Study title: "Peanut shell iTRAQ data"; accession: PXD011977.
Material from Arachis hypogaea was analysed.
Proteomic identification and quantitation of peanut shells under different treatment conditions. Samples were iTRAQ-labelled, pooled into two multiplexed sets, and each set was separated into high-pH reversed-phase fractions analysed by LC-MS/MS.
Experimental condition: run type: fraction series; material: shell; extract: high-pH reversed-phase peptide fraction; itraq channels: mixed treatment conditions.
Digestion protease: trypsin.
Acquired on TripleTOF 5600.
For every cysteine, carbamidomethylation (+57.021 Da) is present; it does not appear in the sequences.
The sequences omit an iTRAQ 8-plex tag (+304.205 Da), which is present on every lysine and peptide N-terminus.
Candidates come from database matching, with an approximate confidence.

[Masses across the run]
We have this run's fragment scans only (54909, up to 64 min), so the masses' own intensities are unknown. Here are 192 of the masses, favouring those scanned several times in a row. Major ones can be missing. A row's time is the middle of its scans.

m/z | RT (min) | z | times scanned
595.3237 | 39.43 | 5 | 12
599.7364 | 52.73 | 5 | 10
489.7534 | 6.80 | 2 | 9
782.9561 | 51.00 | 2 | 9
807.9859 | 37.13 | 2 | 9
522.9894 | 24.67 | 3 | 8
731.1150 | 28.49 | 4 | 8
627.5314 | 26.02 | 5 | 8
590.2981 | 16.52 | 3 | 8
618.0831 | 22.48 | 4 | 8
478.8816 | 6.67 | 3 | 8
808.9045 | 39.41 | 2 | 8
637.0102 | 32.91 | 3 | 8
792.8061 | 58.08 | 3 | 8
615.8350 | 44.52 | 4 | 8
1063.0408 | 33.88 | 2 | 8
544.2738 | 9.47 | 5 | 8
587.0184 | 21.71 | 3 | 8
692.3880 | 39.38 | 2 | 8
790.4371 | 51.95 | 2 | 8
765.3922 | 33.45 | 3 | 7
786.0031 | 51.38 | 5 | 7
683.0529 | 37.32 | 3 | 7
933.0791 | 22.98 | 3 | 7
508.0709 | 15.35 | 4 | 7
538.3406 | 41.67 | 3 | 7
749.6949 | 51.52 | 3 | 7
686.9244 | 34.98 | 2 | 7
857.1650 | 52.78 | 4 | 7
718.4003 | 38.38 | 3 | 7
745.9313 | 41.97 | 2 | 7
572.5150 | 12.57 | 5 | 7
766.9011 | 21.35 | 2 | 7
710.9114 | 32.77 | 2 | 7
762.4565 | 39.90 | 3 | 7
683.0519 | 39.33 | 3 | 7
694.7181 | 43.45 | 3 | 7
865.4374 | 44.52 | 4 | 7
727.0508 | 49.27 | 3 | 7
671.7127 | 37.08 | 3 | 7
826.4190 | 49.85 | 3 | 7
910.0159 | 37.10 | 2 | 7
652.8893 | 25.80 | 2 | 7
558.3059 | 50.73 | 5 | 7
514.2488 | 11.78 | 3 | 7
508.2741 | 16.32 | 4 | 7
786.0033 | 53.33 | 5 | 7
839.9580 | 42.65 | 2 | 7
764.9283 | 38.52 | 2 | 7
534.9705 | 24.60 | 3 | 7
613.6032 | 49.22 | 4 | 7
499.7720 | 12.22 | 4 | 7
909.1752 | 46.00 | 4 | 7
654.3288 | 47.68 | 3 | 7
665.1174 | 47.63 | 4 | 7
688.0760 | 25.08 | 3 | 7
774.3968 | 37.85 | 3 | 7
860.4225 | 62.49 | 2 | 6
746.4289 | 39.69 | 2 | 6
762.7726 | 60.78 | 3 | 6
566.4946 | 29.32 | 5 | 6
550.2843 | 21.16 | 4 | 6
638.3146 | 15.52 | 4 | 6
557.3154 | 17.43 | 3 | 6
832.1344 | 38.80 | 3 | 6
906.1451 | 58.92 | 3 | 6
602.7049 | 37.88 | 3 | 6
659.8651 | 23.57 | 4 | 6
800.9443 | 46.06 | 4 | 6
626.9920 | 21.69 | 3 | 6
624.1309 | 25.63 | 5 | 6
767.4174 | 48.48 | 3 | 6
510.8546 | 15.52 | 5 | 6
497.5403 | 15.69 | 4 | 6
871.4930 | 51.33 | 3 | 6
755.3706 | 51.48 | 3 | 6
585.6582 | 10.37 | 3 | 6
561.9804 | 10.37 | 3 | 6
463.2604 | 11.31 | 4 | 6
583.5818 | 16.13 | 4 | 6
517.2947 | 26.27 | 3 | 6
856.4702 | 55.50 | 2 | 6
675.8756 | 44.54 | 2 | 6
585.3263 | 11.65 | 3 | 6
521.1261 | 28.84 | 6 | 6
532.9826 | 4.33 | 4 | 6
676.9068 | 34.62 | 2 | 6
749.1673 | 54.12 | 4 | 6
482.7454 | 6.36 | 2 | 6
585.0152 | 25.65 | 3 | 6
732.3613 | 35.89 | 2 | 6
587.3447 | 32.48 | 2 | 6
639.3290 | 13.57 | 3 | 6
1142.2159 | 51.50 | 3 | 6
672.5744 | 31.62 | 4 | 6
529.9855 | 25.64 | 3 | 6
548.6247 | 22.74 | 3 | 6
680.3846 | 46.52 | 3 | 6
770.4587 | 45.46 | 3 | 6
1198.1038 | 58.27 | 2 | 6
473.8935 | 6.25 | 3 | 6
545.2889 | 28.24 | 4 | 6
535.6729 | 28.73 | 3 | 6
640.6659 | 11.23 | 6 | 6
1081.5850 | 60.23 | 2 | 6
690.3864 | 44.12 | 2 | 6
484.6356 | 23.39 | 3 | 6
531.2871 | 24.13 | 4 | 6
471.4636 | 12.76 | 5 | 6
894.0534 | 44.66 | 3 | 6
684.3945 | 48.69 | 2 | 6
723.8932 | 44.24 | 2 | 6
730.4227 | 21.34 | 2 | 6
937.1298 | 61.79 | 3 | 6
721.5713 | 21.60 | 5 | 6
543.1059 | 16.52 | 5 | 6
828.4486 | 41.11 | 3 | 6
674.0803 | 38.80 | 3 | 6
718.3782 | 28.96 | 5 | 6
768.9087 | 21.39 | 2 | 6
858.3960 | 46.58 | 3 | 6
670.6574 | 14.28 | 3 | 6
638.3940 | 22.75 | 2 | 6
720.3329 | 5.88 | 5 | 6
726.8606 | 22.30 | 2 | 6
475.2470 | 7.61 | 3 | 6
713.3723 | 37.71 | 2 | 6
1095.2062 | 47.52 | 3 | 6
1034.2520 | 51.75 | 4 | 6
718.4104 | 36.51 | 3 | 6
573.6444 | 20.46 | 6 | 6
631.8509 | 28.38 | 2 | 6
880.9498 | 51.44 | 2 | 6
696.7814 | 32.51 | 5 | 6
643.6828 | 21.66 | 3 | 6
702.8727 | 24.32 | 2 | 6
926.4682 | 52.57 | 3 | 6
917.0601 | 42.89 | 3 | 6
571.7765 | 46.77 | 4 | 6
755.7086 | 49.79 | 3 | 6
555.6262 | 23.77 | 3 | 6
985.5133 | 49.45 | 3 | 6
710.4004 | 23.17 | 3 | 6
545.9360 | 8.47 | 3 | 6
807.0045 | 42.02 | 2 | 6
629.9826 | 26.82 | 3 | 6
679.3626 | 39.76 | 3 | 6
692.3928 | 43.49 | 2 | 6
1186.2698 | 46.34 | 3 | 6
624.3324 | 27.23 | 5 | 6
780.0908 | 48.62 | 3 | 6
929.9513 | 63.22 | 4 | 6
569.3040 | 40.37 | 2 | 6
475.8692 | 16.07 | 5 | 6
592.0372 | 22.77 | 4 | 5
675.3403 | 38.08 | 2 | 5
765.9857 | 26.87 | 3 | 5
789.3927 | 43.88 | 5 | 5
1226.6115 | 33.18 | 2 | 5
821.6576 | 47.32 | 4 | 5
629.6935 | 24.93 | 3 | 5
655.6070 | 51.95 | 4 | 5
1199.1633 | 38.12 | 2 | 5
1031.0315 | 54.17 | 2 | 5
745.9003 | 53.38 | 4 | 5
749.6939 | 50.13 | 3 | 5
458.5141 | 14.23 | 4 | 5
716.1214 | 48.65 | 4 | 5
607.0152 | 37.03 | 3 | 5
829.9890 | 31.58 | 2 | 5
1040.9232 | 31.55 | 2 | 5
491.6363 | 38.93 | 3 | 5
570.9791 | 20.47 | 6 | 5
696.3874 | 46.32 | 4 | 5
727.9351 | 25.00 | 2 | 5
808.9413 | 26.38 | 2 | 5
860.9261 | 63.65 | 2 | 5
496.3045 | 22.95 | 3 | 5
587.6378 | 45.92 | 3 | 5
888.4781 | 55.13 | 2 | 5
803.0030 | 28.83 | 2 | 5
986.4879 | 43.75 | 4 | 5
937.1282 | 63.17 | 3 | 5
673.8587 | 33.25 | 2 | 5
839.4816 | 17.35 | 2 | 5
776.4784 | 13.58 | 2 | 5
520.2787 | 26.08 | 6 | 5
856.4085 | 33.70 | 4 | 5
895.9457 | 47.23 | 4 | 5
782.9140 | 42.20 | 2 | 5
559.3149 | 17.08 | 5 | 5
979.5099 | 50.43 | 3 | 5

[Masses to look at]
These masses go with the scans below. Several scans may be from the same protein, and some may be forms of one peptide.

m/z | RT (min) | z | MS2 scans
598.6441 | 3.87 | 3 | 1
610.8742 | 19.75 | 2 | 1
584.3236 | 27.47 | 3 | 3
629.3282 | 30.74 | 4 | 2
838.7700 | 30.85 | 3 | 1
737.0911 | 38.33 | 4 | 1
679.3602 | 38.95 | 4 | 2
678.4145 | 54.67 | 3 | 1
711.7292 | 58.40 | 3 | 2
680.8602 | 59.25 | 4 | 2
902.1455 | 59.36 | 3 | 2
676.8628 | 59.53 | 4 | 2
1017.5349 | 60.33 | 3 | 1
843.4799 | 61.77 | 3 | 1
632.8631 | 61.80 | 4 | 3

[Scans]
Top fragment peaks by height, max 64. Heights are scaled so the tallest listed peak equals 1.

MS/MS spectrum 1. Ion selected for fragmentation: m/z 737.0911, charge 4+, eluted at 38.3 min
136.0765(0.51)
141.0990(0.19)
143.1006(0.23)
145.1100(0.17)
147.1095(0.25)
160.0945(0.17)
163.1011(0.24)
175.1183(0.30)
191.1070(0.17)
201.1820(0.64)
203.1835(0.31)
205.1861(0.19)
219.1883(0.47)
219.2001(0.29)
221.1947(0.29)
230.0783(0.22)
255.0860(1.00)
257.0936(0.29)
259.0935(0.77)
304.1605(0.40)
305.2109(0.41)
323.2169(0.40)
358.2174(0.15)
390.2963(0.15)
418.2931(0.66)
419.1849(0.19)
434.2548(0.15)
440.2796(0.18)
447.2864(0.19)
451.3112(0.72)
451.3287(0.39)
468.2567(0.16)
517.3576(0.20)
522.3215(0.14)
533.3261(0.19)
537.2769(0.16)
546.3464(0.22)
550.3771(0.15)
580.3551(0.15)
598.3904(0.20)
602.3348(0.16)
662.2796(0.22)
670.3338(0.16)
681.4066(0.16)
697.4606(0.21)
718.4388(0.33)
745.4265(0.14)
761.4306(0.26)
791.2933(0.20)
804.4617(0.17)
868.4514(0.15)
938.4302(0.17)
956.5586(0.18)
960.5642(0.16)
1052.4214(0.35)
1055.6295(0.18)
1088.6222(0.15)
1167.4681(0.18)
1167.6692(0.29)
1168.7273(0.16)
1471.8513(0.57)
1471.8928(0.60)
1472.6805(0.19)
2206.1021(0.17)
Assignments: nothing assigned
Best candidate: no confident match

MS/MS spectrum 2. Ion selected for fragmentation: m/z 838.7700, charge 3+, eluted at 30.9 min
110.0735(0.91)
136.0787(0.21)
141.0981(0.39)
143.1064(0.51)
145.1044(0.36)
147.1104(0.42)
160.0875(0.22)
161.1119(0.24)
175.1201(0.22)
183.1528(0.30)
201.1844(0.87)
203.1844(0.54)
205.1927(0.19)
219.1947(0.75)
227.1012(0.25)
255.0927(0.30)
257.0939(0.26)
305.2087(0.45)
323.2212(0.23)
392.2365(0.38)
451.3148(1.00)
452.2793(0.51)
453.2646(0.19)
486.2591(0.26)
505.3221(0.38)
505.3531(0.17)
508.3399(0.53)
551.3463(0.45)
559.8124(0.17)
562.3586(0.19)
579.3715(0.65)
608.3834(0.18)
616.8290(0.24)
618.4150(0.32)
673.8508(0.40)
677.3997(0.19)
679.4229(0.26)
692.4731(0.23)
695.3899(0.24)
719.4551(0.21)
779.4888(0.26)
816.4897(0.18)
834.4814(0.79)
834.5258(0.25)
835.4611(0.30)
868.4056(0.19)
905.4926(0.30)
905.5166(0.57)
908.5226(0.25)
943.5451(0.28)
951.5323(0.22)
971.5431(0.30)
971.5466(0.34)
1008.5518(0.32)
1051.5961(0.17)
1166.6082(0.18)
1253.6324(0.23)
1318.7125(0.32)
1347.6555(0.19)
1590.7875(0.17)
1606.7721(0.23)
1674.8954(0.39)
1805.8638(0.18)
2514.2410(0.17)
Assignments: 110.0735 -> Imm-H, 305.2087 -> intact tag, 392.2365 -> b(1), 451.3148 -> y(1), 505.3221 -> b(2), 508.3399 -> y(2), 559.8124 -> b(7)^2, 562.3586 -> y(3)-NH3, 579.3715 -> y(3), 616.8290 -> b(8)^2, 618.4150 -> b(3), 673.8508 -> b(9)^2, 692.4731 -> y(4), 719.4551 -> b(4), 779.4888 -> y(5), 816.4897 -> b(5)-H2O, 834.4814 -> b(5), 868.4056 -> b(12)^2, 908.5226 -> y(6), 943.5451 -> a(6), 971.5466 -> b(6), 1606.7721 -> b(11), 1805.8638 -> b(13)-NH3
Best candidate: SLLTDHFNNMEESLAGK, probability 99%

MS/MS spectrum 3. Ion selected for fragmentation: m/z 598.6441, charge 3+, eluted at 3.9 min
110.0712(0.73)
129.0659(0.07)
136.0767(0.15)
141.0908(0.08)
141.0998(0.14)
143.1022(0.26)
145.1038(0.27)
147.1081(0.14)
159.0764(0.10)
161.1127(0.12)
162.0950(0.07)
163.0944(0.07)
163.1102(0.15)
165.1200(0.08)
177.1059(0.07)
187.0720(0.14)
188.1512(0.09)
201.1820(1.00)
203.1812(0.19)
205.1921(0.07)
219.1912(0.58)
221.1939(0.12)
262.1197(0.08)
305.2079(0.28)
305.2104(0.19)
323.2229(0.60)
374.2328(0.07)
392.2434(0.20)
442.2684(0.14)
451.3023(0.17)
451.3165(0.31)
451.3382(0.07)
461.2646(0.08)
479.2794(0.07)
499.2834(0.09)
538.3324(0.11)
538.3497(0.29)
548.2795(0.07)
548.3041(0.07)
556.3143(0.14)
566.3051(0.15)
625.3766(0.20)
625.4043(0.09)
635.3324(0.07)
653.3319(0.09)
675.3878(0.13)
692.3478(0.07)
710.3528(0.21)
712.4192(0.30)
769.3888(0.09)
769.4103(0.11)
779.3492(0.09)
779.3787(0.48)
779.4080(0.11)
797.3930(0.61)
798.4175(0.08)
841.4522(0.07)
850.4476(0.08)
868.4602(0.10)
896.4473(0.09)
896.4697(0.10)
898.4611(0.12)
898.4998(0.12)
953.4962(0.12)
Assignments: 305.2104 -> intact tag, 392.2434 -> b(1), 451.3165 -> y(1), 461.2646 -> b(2)-H2O, 479.2794 -> b(2), 499.2834 -> y(7)^2, 538.3497 -> y(2), 548.3041 -> b(3)-H2O, 566.3051 -> b(3), 625.3766 -> y(3), 635.3324 -> b(4)-H2O, 653.3319 -> b(4), 692.3478 -> b(5)-H2O, 710.3528 -> b(5), 712.4192 -> y(4), 779.3787 -> b(6)-H2O, 797.3930 -> b(6), 841.4522 -> y(5), 868.4602 -> a(7), 896.4697 -> b(7), 898.4611 -> y(6), 953.4962 -> b(8)
Best candidate: SSSSGSVGESSSK, probability 99%

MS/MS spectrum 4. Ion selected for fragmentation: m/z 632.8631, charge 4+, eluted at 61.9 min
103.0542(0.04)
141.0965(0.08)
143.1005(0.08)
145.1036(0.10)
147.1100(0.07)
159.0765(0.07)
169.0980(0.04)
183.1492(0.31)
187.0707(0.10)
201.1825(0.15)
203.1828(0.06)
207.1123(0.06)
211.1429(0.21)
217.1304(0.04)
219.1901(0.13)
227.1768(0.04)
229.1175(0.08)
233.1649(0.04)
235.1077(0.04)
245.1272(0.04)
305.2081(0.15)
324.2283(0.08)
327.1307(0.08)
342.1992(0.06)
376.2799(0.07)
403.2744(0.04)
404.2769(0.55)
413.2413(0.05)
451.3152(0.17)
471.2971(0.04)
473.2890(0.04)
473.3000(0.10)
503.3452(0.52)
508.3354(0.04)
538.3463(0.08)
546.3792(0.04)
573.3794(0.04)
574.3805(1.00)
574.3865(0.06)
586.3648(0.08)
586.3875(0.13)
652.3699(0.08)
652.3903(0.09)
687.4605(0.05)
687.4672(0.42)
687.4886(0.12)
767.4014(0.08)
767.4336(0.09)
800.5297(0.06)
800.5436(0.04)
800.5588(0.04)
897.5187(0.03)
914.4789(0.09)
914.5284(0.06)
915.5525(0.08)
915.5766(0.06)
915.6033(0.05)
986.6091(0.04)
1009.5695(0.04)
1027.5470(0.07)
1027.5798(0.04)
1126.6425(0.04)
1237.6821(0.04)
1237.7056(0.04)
Assignments: 324.2283 -> internal-PIL, 342.1992 -> internal-LLD, 376.2799 -> a(1), 404.2769 -> b(1), 451.3152 -> y(1), 471.2971 -> internal-FPIL, 503.3452 -> b(2), 538.3463 -> y(2), 546.3792 -> a(3), 574.3865 -> b(3), 652.3903 -> y(3), 687.4672 -> b(4), 767.4336 -> y(4), 800.5588 -> b(5), 914.4789 -> y(5), 915.5766 -> b(6), 986.6091 -> b(7), 1009.5695 -> y(6)-H2O, 1027.5798 -> y(6), 1237.7056 -> y(8)
Best candidate: VVALLDAASFPILFDNSK, probability 99%

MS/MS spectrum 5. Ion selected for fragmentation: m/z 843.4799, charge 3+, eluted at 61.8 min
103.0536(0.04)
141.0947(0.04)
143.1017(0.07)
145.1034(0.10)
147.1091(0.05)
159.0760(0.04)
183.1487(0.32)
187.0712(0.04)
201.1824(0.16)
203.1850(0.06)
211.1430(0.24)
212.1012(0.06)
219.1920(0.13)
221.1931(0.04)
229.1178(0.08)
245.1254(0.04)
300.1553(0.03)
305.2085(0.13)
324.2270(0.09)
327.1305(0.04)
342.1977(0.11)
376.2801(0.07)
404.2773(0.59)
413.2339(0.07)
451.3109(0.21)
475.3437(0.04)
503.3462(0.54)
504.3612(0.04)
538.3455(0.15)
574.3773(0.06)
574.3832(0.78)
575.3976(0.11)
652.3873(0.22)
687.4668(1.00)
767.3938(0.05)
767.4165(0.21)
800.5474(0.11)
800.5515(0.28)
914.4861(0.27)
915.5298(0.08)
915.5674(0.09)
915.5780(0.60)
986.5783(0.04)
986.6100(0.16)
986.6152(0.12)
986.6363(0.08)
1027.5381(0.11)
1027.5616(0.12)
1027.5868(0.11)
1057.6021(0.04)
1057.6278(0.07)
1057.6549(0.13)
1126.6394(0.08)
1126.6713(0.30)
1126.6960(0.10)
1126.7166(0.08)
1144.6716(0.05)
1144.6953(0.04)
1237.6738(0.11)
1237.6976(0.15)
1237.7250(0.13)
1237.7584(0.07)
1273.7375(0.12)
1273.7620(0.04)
Same neutral mass as scan 4, in a different charge state and at about the same time. Shared peaks include that scan's b(7), y(1), y(2), y(3), y(4), y(5), y(6) and y(8).
Assignments: 159.0760 -> internal-AS, 183.1487 -> internal-PI-CO, 187.0712 -> internal-DA, 211.1430 -> internal-PI, 229.1178 -> internal-LD, 245.1254 -> internal-FP, 300.1553 -> internal-LDA, 305.2085 -> intact tag, 324.2270 -> internal-PIL, 342.1977 -> internal-LLD, 376.2801 -> a(1), 404.2773 -> b(1), 413.2339 -> internal-ALLD, 451.3109 -> y(1), 475.3437 -> a(2), 503.3462 -> b(2), 538.3455 -> y(2), 574.3832 -> b(3), 652.3873 -> y(3), 687.4668 -> b(4), 767.4165 -> y(4), 800.5515 -> b(5), 914.4861 -> y(5), 915.5780 -> b(6), 986.6152 -> b(7), 1027.5616 -> y(6), 1057.6549 -> b(8), 1126.6713 -> b(9)-H2O, 1144.6953 -> b(9), 1237.6976 -> y(8), 1273.7375 -> b(10)-H2O
Best candidate: VVALLDAASFPILFDNSK, probability 99%

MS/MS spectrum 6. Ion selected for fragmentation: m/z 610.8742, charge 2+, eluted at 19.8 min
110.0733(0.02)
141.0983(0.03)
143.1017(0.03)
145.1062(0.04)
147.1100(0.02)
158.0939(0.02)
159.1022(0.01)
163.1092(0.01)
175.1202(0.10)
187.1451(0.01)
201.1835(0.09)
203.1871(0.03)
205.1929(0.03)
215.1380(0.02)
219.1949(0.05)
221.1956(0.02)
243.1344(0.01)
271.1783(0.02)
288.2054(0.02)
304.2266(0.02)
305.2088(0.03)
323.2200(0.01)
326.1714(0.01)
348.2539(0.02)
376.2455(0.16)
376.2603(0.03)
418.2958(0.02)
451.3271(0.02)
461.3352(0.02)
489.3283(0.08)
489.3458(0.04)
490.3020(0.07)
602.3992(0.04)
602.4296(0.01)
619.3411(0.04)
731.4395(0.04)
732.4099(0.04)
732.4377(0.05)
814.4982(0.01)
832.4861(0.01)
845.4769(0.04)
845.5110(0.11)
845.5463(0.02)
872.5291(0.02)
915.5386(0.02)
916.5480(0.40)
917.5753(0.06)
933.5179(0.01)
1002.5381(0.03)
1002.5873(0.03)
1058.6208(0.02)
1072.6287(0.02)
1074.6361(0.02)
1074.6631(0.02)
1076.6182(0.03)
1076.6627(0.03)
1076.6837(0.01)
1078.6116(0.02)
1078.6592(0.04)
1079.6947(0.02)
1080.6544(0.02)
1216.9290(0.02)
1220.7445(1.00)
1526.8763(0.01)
Assignments: 158.0939 -> y(1)-NH3, 175.1202 -> y(1), 271.1783 -> y(2)-NH3, 288.2054 -> y(2), 348.2539 -> a(1), 376.2455 -> b(1), 461.3352 -> a(2), 489.3283 -> b(2), 490.3020 -> y(4), 602.4296 -> b(3), 619.3411 -> y(5), 732.4377 -> y(6), 814.4982 -> b(5)-H2O, 845.5110 -> y(7), 915.5386 -> b(6)-H2O
Best candidate: AILETTLR, probability 99%

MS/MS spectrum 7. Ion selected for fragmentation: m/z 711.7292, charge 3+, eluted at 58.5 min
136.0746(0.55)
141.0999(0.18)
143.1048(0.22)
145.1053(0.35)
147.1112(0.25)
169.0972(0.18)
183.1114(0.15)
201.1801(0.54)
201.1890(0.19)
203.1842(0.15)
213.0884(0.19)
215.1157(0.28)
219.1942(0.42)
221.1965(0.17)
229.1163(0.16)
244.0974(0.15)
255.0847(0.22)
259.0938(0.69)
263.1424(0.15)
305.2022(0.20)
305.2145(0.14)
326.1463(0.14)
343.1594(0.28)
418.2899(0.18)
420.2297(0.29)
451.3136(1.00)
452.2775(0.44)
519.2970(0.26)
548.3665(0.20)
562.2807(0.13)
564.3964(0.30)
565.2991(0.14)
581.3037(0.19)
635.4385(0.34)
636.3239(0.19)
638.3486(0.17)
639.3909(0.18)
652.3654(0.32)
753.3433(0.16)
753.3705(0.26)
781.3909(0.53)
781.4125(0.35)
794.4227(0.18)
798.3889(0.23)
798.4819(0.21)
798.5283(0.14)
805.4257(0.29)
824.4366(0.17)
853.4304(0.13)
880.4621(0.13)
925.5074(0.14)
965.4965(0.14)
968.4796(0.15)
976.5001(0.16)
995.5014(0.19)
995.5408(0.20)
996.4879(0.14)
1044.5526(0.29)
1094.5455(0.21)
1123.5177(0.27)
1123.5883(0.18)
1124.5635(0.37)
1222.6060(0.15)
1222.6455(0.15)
Assignments: 136.0746 -> Imm-Y, 343.1594 -> internal-VDQ, 451.3136 -> y(1), 452.2775 -> b(1), 564.3964 -> y(2), 635.4385 -> y(3), 652.3654 -> b(3), 781.4125 -> b(4), 798.4819 -> y(4), 880.4621 -> b(5), 995.5014 -> b(6), 1222.6060 -> b(8)
Best candidate: FEAEVDQVLYALK, probability 99%

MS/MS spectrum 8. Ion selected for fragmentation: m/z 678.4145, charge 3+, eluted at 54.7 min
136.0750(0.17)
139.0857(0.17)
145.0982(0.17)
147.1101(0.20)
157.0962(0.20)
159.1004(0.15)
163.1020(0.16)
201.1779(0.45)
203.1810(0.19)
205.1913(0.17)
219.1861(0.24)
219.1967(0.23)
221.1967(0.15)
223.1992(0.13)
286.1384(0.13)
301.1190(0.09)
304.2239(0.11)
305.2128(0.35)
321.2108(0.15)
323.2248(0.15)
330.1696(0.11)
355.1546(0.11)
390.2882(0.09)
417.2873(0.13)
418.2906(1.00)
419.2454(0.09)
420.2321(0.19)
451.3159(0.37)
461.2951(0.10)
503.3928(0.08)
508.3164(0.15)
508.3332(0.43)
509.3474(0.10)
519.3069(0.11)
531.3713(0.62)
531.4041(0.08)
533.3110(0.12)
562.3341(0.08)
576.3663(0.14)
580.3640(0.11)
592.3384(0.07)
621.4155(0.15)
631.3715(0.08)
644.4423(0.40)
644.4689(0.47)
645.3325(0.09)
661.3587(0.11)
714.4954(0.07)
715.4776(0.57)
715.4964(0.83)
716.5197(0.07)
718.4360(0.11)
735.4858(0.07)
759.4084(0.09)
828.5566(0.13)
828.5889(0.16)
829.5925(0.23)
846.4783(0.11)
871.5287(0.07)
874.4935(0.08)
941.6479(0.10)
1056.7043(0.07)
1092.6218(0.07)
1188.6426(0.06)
Assignments: 305.2128 -> intact tag, 418.2906 -> b(1), 451.3159 -> y(1), 503.3928 -> a(2), 508.3332 -> y(2), 531.3713 -> b(2), 621.4155 -> y(3), 644.4689 -> b(3), 715.4964 -> b(4), 718.4360 -> y(4)-NH3, 828.5889 -> b(5), 846.4783 -> y(5)-NH3, 941.6479 -> b(6), 1056.7043 -> b(7), 1188.6426 -> y(8)-NH3
Best candidate: LILAILDNQNLGK, probability 99%

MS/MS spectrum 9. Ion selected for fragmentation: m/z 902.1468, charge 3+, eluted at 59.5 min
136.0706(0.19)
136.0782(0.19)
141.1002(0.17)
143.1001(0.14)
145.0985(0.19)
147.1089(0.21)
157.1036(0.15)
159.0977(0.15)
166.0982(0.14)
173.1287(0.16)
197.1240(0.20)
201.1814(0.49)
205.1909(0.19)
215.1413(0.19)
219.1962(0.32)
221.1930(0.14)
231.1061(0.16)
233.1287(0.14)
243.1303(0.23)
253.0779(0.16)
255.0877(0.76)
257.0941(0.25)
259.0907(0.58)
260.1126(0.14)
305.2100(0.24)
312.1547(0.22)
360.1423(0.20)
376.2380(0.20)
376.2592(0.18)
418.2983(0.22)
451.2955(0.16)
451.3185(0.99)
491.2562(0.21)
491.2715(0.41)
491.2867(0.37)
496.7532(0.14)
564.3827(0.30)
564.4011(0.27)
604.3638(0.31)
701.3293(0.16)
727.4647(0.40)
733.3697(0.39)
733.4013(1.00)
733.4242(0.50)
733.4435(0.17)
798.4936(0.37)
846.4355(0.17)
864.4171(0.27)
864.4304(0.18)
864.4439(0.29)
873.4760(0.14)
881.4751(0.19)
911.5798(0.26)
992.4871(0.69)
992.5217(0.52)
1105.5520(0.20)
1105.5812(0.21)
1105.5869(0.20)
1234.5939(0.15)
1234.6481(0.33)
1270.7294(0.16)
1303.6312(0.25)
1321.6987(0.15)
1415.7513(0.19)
Assignments: 136.0782 -> Imm-Y, 305.2100 -> intact tag, 360.1423 -> internal-TEE, 451.3185 -> y(1), 491.2715 -> b(2), 564.4011 -> y(2), 604.3638 -> b(3), 727.4647 -> y(3), 733.4013 -> b(4), 798.4936 -> y(4), 846.4355 -> b(5)-H2O, 864.4439 -> b(5), 911.5798 -> y(5), 992.4871 -> b(6), 1105.5869 -> b(7), 1234.6481 -> b(8), 1270.7294 -> y(8), 1303.6312 -> b(9)-H2O
Best candidate: ADLEMQIESLTEELAYLK, probability 99%

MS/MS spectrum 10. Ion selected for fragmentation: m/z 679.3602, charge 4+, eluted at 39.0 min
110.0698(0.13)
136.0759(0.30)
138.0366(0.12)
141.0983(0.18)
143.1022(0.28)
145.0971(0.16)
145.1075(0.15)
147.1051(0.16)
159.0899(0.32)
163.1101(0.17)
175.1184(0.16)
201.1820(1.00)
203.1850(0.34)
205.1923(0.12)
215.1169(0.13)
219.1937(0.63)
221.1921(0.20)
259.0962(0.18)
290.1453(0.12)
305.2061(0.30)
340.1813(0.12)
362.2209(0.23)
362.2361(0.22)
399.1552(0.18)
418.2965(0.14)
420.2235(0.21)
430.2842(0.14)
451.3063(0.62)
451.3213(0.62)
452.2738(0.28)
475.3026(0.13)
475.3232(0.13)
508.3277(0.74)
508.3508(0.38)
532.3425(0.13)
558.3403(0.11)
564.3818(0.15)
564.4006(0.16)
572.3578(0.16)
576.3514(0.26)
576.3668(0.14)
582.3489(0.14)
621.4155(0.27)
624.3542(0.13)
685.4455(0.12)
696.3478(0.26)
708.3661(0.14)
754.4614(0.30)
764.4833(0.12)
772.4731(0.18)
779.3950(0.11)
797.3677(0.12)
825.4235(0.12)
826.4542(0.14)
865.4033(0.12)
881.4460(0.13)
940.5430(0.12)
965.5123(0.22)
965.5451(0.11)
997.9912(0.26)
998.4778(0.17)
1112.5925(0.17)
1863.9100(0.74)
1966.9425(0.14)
Assignments: 159.0899 -> Imm-W, 451.3213 -> y(1), 452.2738 -> b(1), 621.4155 -> y(3), 696.3478 -> b(3), 779.3950 -> b(4)-H2O, 997.9912 -> b(13)^2, 1863.9100 -> b(12)
Best candidate: FEDTWQEQRPIEMVLGK, probability 90%

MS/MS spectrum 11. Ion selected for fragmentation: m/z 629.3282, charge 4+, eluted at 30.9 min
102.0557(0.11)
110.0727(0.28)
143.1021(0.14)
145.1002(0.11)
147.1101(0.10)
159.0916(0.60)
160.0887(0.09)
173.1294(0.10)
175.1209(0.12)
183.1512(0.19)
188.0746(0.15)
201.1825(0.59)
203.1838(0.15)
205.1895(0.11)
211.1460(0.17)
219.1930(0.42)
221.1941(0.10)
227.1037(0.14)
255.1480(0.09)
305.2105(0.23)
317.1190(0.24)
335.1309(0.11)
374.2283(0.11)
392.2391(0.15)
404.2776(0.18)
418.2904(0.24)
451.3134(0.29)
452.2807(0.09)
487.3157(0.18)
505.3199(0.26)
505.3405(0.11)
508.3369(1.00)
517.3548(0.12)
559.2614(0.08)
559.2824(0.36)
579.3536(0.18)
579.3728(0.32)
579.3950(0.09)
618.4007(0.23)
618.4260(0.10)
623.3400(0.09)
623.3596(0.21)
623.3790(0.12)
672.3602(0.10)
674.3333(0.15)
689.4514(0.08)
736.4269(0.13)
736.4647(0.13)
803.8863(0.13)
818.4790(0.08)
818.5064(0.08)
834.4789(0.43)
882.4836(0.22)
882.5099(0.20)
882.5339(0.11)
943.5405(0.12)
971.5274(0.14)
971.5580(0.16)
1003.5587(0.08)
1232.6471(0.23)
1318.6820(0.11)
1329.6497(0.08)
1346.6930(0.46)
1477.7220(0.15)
The same neutral mass as scan 2, in a different charge state and at about the same time. The peaks in common include scan 2's b(1), b(2), b(3), b(5), b(6), y(1), y(2) and y(3).
Assignments: 110.0727 -> Imm-H, 305.2105 -> intact tag, 392.2391 -> b(1), 451.3134 -> y(1), 487.3157 -> b(2)-H2O, 505.3199 -> b(2), 508.3369 -> y(2), 579.3728 -> y(3), 618.4007 -> b(3), 803.8863 -> b(11)^2, 834.4789 -> b(5), 943.5405 -> a(6), 971.5580 -> b(6), 1232.6471 -> b(8), 1329.6497 -> b(9)-NH3, 1346.6930 -> b(9), 1477.7220 -> b(10)
Best candidate: SLLTDHFNNMEESLAGK, probability 99%

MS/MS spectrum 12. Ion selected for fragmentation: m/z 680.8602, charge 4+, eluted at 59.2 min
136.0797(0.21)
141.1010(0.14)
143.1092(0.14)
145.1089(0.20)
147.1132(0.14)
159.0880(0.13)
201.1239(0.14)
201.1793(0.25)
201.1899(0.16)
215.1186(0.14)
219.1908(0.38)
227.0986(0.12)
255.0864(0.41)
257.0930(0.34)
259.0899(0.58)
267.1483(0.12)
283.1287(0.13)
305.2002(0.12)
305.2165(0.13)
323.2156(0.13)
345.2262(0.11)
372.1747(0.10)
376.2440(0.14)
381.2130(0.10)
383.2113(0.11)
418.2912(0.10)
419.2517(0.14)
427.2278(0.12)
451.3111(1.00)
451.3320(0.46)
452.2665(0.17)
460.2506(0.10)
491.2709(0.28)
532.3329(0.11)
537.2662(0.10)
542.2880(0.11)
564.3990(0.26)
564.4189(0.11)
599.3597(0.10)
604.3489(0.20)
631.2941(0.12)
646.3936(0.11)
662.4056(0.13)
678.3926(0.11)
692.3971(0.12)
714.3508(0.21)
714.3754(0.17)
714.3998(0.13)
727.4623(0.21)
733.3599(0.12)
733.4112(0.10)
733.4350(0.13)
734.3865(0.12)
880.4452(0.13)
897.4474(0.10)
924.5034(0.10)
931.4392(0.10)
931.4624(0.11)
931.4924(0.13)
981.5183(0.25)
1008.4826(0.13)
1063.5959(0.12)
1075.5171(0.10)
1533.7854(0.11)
Relative to scan 9, the neutral mass is about 15.99 Da heavier. The peaks in common include that scan's b(2), b(3), b(4), y(1), y(2) and y(3). Moved by the same mass: scan 9's b(5) to 880.4452, b(6) to 1008.4826.
Assignments: 372.1747 -> internal-EEL, 376.2440 -> b(1), 451.3111 -> y(1), 491.2709 -> b(2), 564.3990 -> y(2), 604.3489 -> b(3), 692.3971 -> y(9)^2, 727.4623 -> y(3), 733.4112 -> b(4), 880.4452 -> b(5), 1008.4826 -> b(6), 1533.7854 -> b(11)-H2O
Best candidate: ADLEM[Oxidation]QIESLTEELAYLK, probability 99%

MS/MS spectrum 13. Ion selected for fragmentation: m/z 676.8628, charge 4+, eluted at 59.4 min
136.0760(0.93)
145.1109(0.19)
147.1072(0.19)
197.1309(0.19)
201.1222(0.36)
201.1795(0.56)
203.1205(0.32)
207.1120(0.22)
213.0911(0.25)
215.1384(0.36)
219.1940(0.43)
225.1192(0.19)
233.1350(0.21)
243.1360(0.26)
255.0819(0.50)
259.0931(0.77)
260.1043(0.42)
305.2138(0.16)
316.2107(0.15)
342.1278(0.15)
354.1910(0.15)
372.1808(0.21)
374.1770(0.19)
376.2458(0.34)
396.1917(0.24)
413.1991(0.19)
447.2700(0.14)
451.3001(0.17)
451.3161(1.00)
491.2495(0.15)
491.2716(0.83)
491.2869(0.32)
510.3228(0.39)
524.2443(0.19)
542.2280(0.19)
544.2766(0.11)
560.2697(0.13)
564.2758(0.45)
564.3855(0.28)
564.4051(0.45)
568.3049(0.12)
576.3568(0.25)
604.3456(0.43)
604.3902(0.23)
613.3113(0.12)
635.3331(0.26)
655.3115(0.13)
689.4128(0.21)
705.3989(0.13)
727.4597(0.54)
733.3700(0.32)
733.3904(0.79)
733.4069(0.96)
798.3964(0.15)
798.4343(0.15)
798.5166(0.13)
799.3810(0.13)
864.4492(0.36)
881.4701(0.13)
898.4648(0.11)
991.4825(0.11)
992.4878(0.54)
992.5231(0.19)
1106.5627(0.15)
Same neutral mass as scan 9, at another charge and at about the same time. The peaks in common include scan 9's b(2), b(4), b(5), b(6), y(1), y(2) and y(3).
Assignments: 136.0760 -> Imm-Y, 305.2138 -> intact tag, 376.2458 -> b(1), 451.3161 -> y(1), 491.2716 -> b(2), 564.4051 -> y(2), 576.3568 -> a(3), 727.4597 -> y(3), 733.4069 -> b(4), 798.5166 -> y(4), 864.4492 -> b(5), 992.4878 -> b(6)
Best candidate: ADLEMQIESLTEELAYLK, probability 99%

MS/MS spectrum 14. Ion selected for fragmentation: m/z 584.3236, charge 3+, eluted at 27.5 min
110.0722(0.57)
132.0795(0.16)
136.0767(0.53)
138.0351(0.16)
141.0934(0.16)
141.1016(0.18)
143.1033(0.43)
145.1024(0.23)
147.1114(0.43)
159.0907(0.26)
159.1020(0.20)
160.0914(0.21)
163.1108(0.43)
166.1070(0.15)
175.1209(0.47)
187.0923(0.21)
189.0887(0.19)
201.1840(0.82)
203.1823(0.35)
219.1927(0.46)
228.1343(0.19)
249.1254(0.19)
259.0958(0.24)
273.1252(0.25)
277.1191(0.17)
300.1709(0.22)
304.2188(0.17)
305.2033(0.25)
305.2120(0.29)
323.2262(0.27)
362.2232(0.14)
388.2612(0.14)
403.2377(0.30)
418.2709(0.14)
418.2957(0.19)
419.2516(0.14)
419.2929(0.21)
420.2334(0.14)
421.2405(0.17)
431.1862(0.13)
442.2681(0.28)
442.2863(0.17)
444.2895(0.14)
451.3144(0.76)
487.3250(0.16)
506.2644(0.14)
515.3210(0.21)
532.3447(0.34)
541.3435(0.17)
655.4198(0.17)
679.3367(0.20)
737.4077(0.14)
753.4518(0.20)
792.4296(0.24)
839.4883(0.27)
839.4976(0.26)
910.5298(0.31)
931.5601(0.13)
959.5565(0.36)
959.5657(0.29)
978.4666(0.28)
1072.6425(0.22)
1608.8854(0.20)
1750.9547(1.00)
Assignments: 175.1209 -> y(1), 305.2120 -> intact tag, 403.2377 -> y(3), 515.3210 -> b(2)-NH3, 532.3447 -> b(2), 679.3367 -> y(5), 792.4296 -> y(6), 931.5601 -> a(6), 959.5565 -> b(6), 1072.6425 -> b(7)
Best candidate: RAQLGEIFELDR, probability 90%

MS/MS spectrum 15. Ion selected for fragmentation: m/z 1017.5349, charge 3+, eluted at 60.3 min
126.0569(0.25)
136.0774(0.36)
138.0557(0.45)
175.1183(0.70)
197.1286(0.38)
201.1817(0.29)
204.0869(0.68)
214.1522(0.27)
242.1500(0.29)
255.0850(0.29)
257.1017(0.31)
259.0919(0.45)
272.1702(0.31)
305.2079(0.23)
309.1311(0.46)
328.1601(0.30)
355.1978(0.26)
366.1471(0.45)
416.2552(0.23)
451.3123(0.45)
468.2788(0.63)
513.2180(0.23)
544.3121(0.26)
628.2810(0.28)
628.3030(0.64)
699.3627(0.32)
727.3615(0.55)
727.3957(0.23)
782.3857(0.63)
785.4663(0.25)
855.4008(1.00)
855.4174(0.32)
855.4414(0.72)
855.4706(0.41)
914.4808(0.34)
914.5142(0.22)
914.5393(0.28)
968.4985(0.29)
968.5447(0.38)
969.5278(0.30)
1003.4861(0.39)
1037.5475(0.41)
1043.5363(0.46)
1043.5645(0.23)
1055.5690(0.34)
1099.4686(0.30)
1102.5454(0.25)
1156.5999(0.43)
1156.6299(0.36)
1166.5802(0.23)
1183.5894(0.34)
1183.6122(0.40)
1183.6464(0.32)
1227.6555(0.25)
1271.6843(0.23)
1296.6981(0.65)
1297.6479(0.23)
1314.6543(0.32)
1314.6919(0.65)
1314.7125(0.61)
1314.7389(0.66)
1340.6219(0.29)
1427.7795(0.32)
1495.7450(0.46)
Assignments: 136.0774 -> Imm-Y, 175.1183 -> y(1), 328.1601 -> internal-QAQ, 416.2552 -> y(3), 468.2788 -> b(1), 544.3121 -> y(4), 628.3030 -> b(2), 727.3615 -> b(3), 785.4663 -> y(6), 855.4414 -> b(4), 914.5142 -> y(7), 968.4985 -> b(5), 1037.5475 -> b(6)-H2O, 1043.5363 -> y(8), 1055.5690 -> b(6), 1156.6299 -> y(9), 1166.5802 -> b(7)-NH3, 1183.6122 -> b(7), 1227.6555 -> y(10), 1296.6981 -> b(8), 1314.6919 -> y(11), 1427.7795 -> y(12)
Best candidate: YCVQLSQIQAQISALEEQLQQIR, probability 99%

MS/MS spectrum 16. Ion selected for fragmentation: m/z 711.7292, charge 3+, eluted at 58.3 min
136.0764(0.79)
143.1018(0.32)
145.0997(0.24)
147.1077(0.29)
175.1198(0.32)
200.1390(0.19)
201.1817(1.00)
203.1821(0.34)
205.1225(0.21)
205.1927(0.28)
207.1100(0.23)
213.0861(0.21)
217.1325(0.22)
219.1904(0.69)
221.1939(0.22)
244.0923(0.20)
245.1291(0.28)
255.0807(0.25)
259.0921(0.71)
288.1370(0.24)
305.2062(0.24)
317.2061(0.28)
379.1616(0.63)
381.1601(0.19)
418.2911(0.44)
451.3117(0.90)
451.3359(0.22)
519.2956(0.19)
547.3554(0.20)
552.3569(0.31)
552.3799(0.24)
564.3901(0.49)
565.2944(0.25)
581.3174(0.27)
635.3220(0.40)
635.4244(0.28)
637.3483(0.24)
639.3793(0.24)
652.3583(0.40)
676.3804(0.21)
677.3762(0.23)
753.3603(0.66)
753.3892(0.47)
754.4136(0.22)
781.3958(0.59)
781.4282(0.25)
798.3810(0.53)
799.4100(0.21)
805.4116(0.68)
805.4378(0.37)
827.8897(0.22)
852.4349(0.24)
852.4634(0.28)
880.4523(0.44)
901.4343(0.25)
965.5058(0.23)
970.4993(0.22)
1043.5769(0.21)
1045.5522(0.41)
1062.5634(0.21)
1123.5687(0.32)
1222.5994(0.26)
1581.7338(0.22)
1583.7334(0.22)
The same precursor as scan 7 and at about the same time. The peaks in common include that scan's b(3), b(4), b(5), b(8), y(1), y(2) and y(3).
Assignments: 136.0764 -> Imm-Y, 451.3117 -> y(1), 564.3901 -> y(2), 581.3174 -> b(2), 635.4244 -> y(3), 652.3583 -> b(3), 781.3958 -> b(4), 852.4634 -> a(5), 880.4523 -> b(5), 1123.5687 -> b(7), 1222.5994 -> b(8)
Best candidate: FEAEVDQVLYALK, probability 90%
Probable second peptide in the scan: IEEELGSVAVYAGANFR (3+, m/z 710.37): 635.3220 -> y(6), 676.3804 -> b(3), 798.3810 -> y(7), 805.4116 -> b(4)

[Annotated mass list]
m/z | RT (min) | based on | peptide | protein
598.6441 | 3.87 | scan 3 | SSSSGSVGESSSK | KRT10 of Homo sapiens (or a close relative), a contaminant
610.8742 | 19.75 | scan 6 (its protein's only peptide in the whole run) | AILETTLR | Ubiquitin fusion degradation protein (A0A444ZU76) (rests on one peptide)
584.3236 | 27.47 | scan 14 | RAQLGEIFELDR | psbB
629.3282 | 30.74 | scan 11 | SLLTDHFNNMEESLAGK | Allene oxide synthase (A0A445E3T0)
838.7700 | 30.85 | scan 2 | SLLTDHFNNMEESLAGK | Allene oxide synthase (A0A445E3T0)
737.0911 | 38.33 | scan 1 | not assigned | -
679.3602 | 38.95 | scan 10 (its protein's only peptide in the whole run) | FEDTWQEQRPIEMVLGK | peptidylprolyl isomerase (A0A445CPW1) (rests on one peptide)
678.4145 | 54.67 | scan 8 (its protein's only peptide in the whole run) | LILAILDNQNLGK | SS18 N-terminal domain-containing protein (A0A445DZU3) (rests on one peptide)
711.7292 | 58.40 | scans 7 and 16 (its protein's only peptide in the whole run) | FEAEVDQVLYALK | Uncharacterized protein (A0A445D806) (rests on one peptide)
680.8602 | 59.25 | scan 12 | ADLEM[Oxidation]QIESLTEELAYLK | KRT10 of Homo sapiens (or a close relative), a contaminant
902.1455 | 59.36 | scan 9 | ADLEMQIESLTEELAYLK | KRT10 of Homo sapiens (or a close relative), a contaminant
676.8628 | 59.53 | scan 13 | ADLEMQIESLTEELAYLK | KRT10 of Homo sapiens (or a close relative), a contaminant
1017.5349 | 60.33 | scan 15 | YCVQLSQIQAQISALEEQLQQIR | KRT10 of Homo sapiens (or a close relative), a contaminant
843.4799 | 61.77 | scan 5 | VVALLDAASFPILFDNSK | a variant or close relative of Allene oxide synthase (A0A445E3T0)
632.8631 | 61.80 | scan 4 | VVALLDAASFPILFDNSK | a variant or close relative of Allene oxide synthase (A0A445E3T0)

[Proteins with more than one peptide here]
- Scans 2, 4, 5 and 11: 2 peptides of Allene oxide synthase (Ahy_A03g016596, A0A445E3T0) or of its close relatives.
- Scans 3, 9, 12, 13 and 15: 3 peptides of Keratin, type I cytoskeletal 10 (KRT10, P13645, Homo sapiens), a common contaminant. These scans cover residues 267-284, 400-422 and 568-580 of its 584 residues.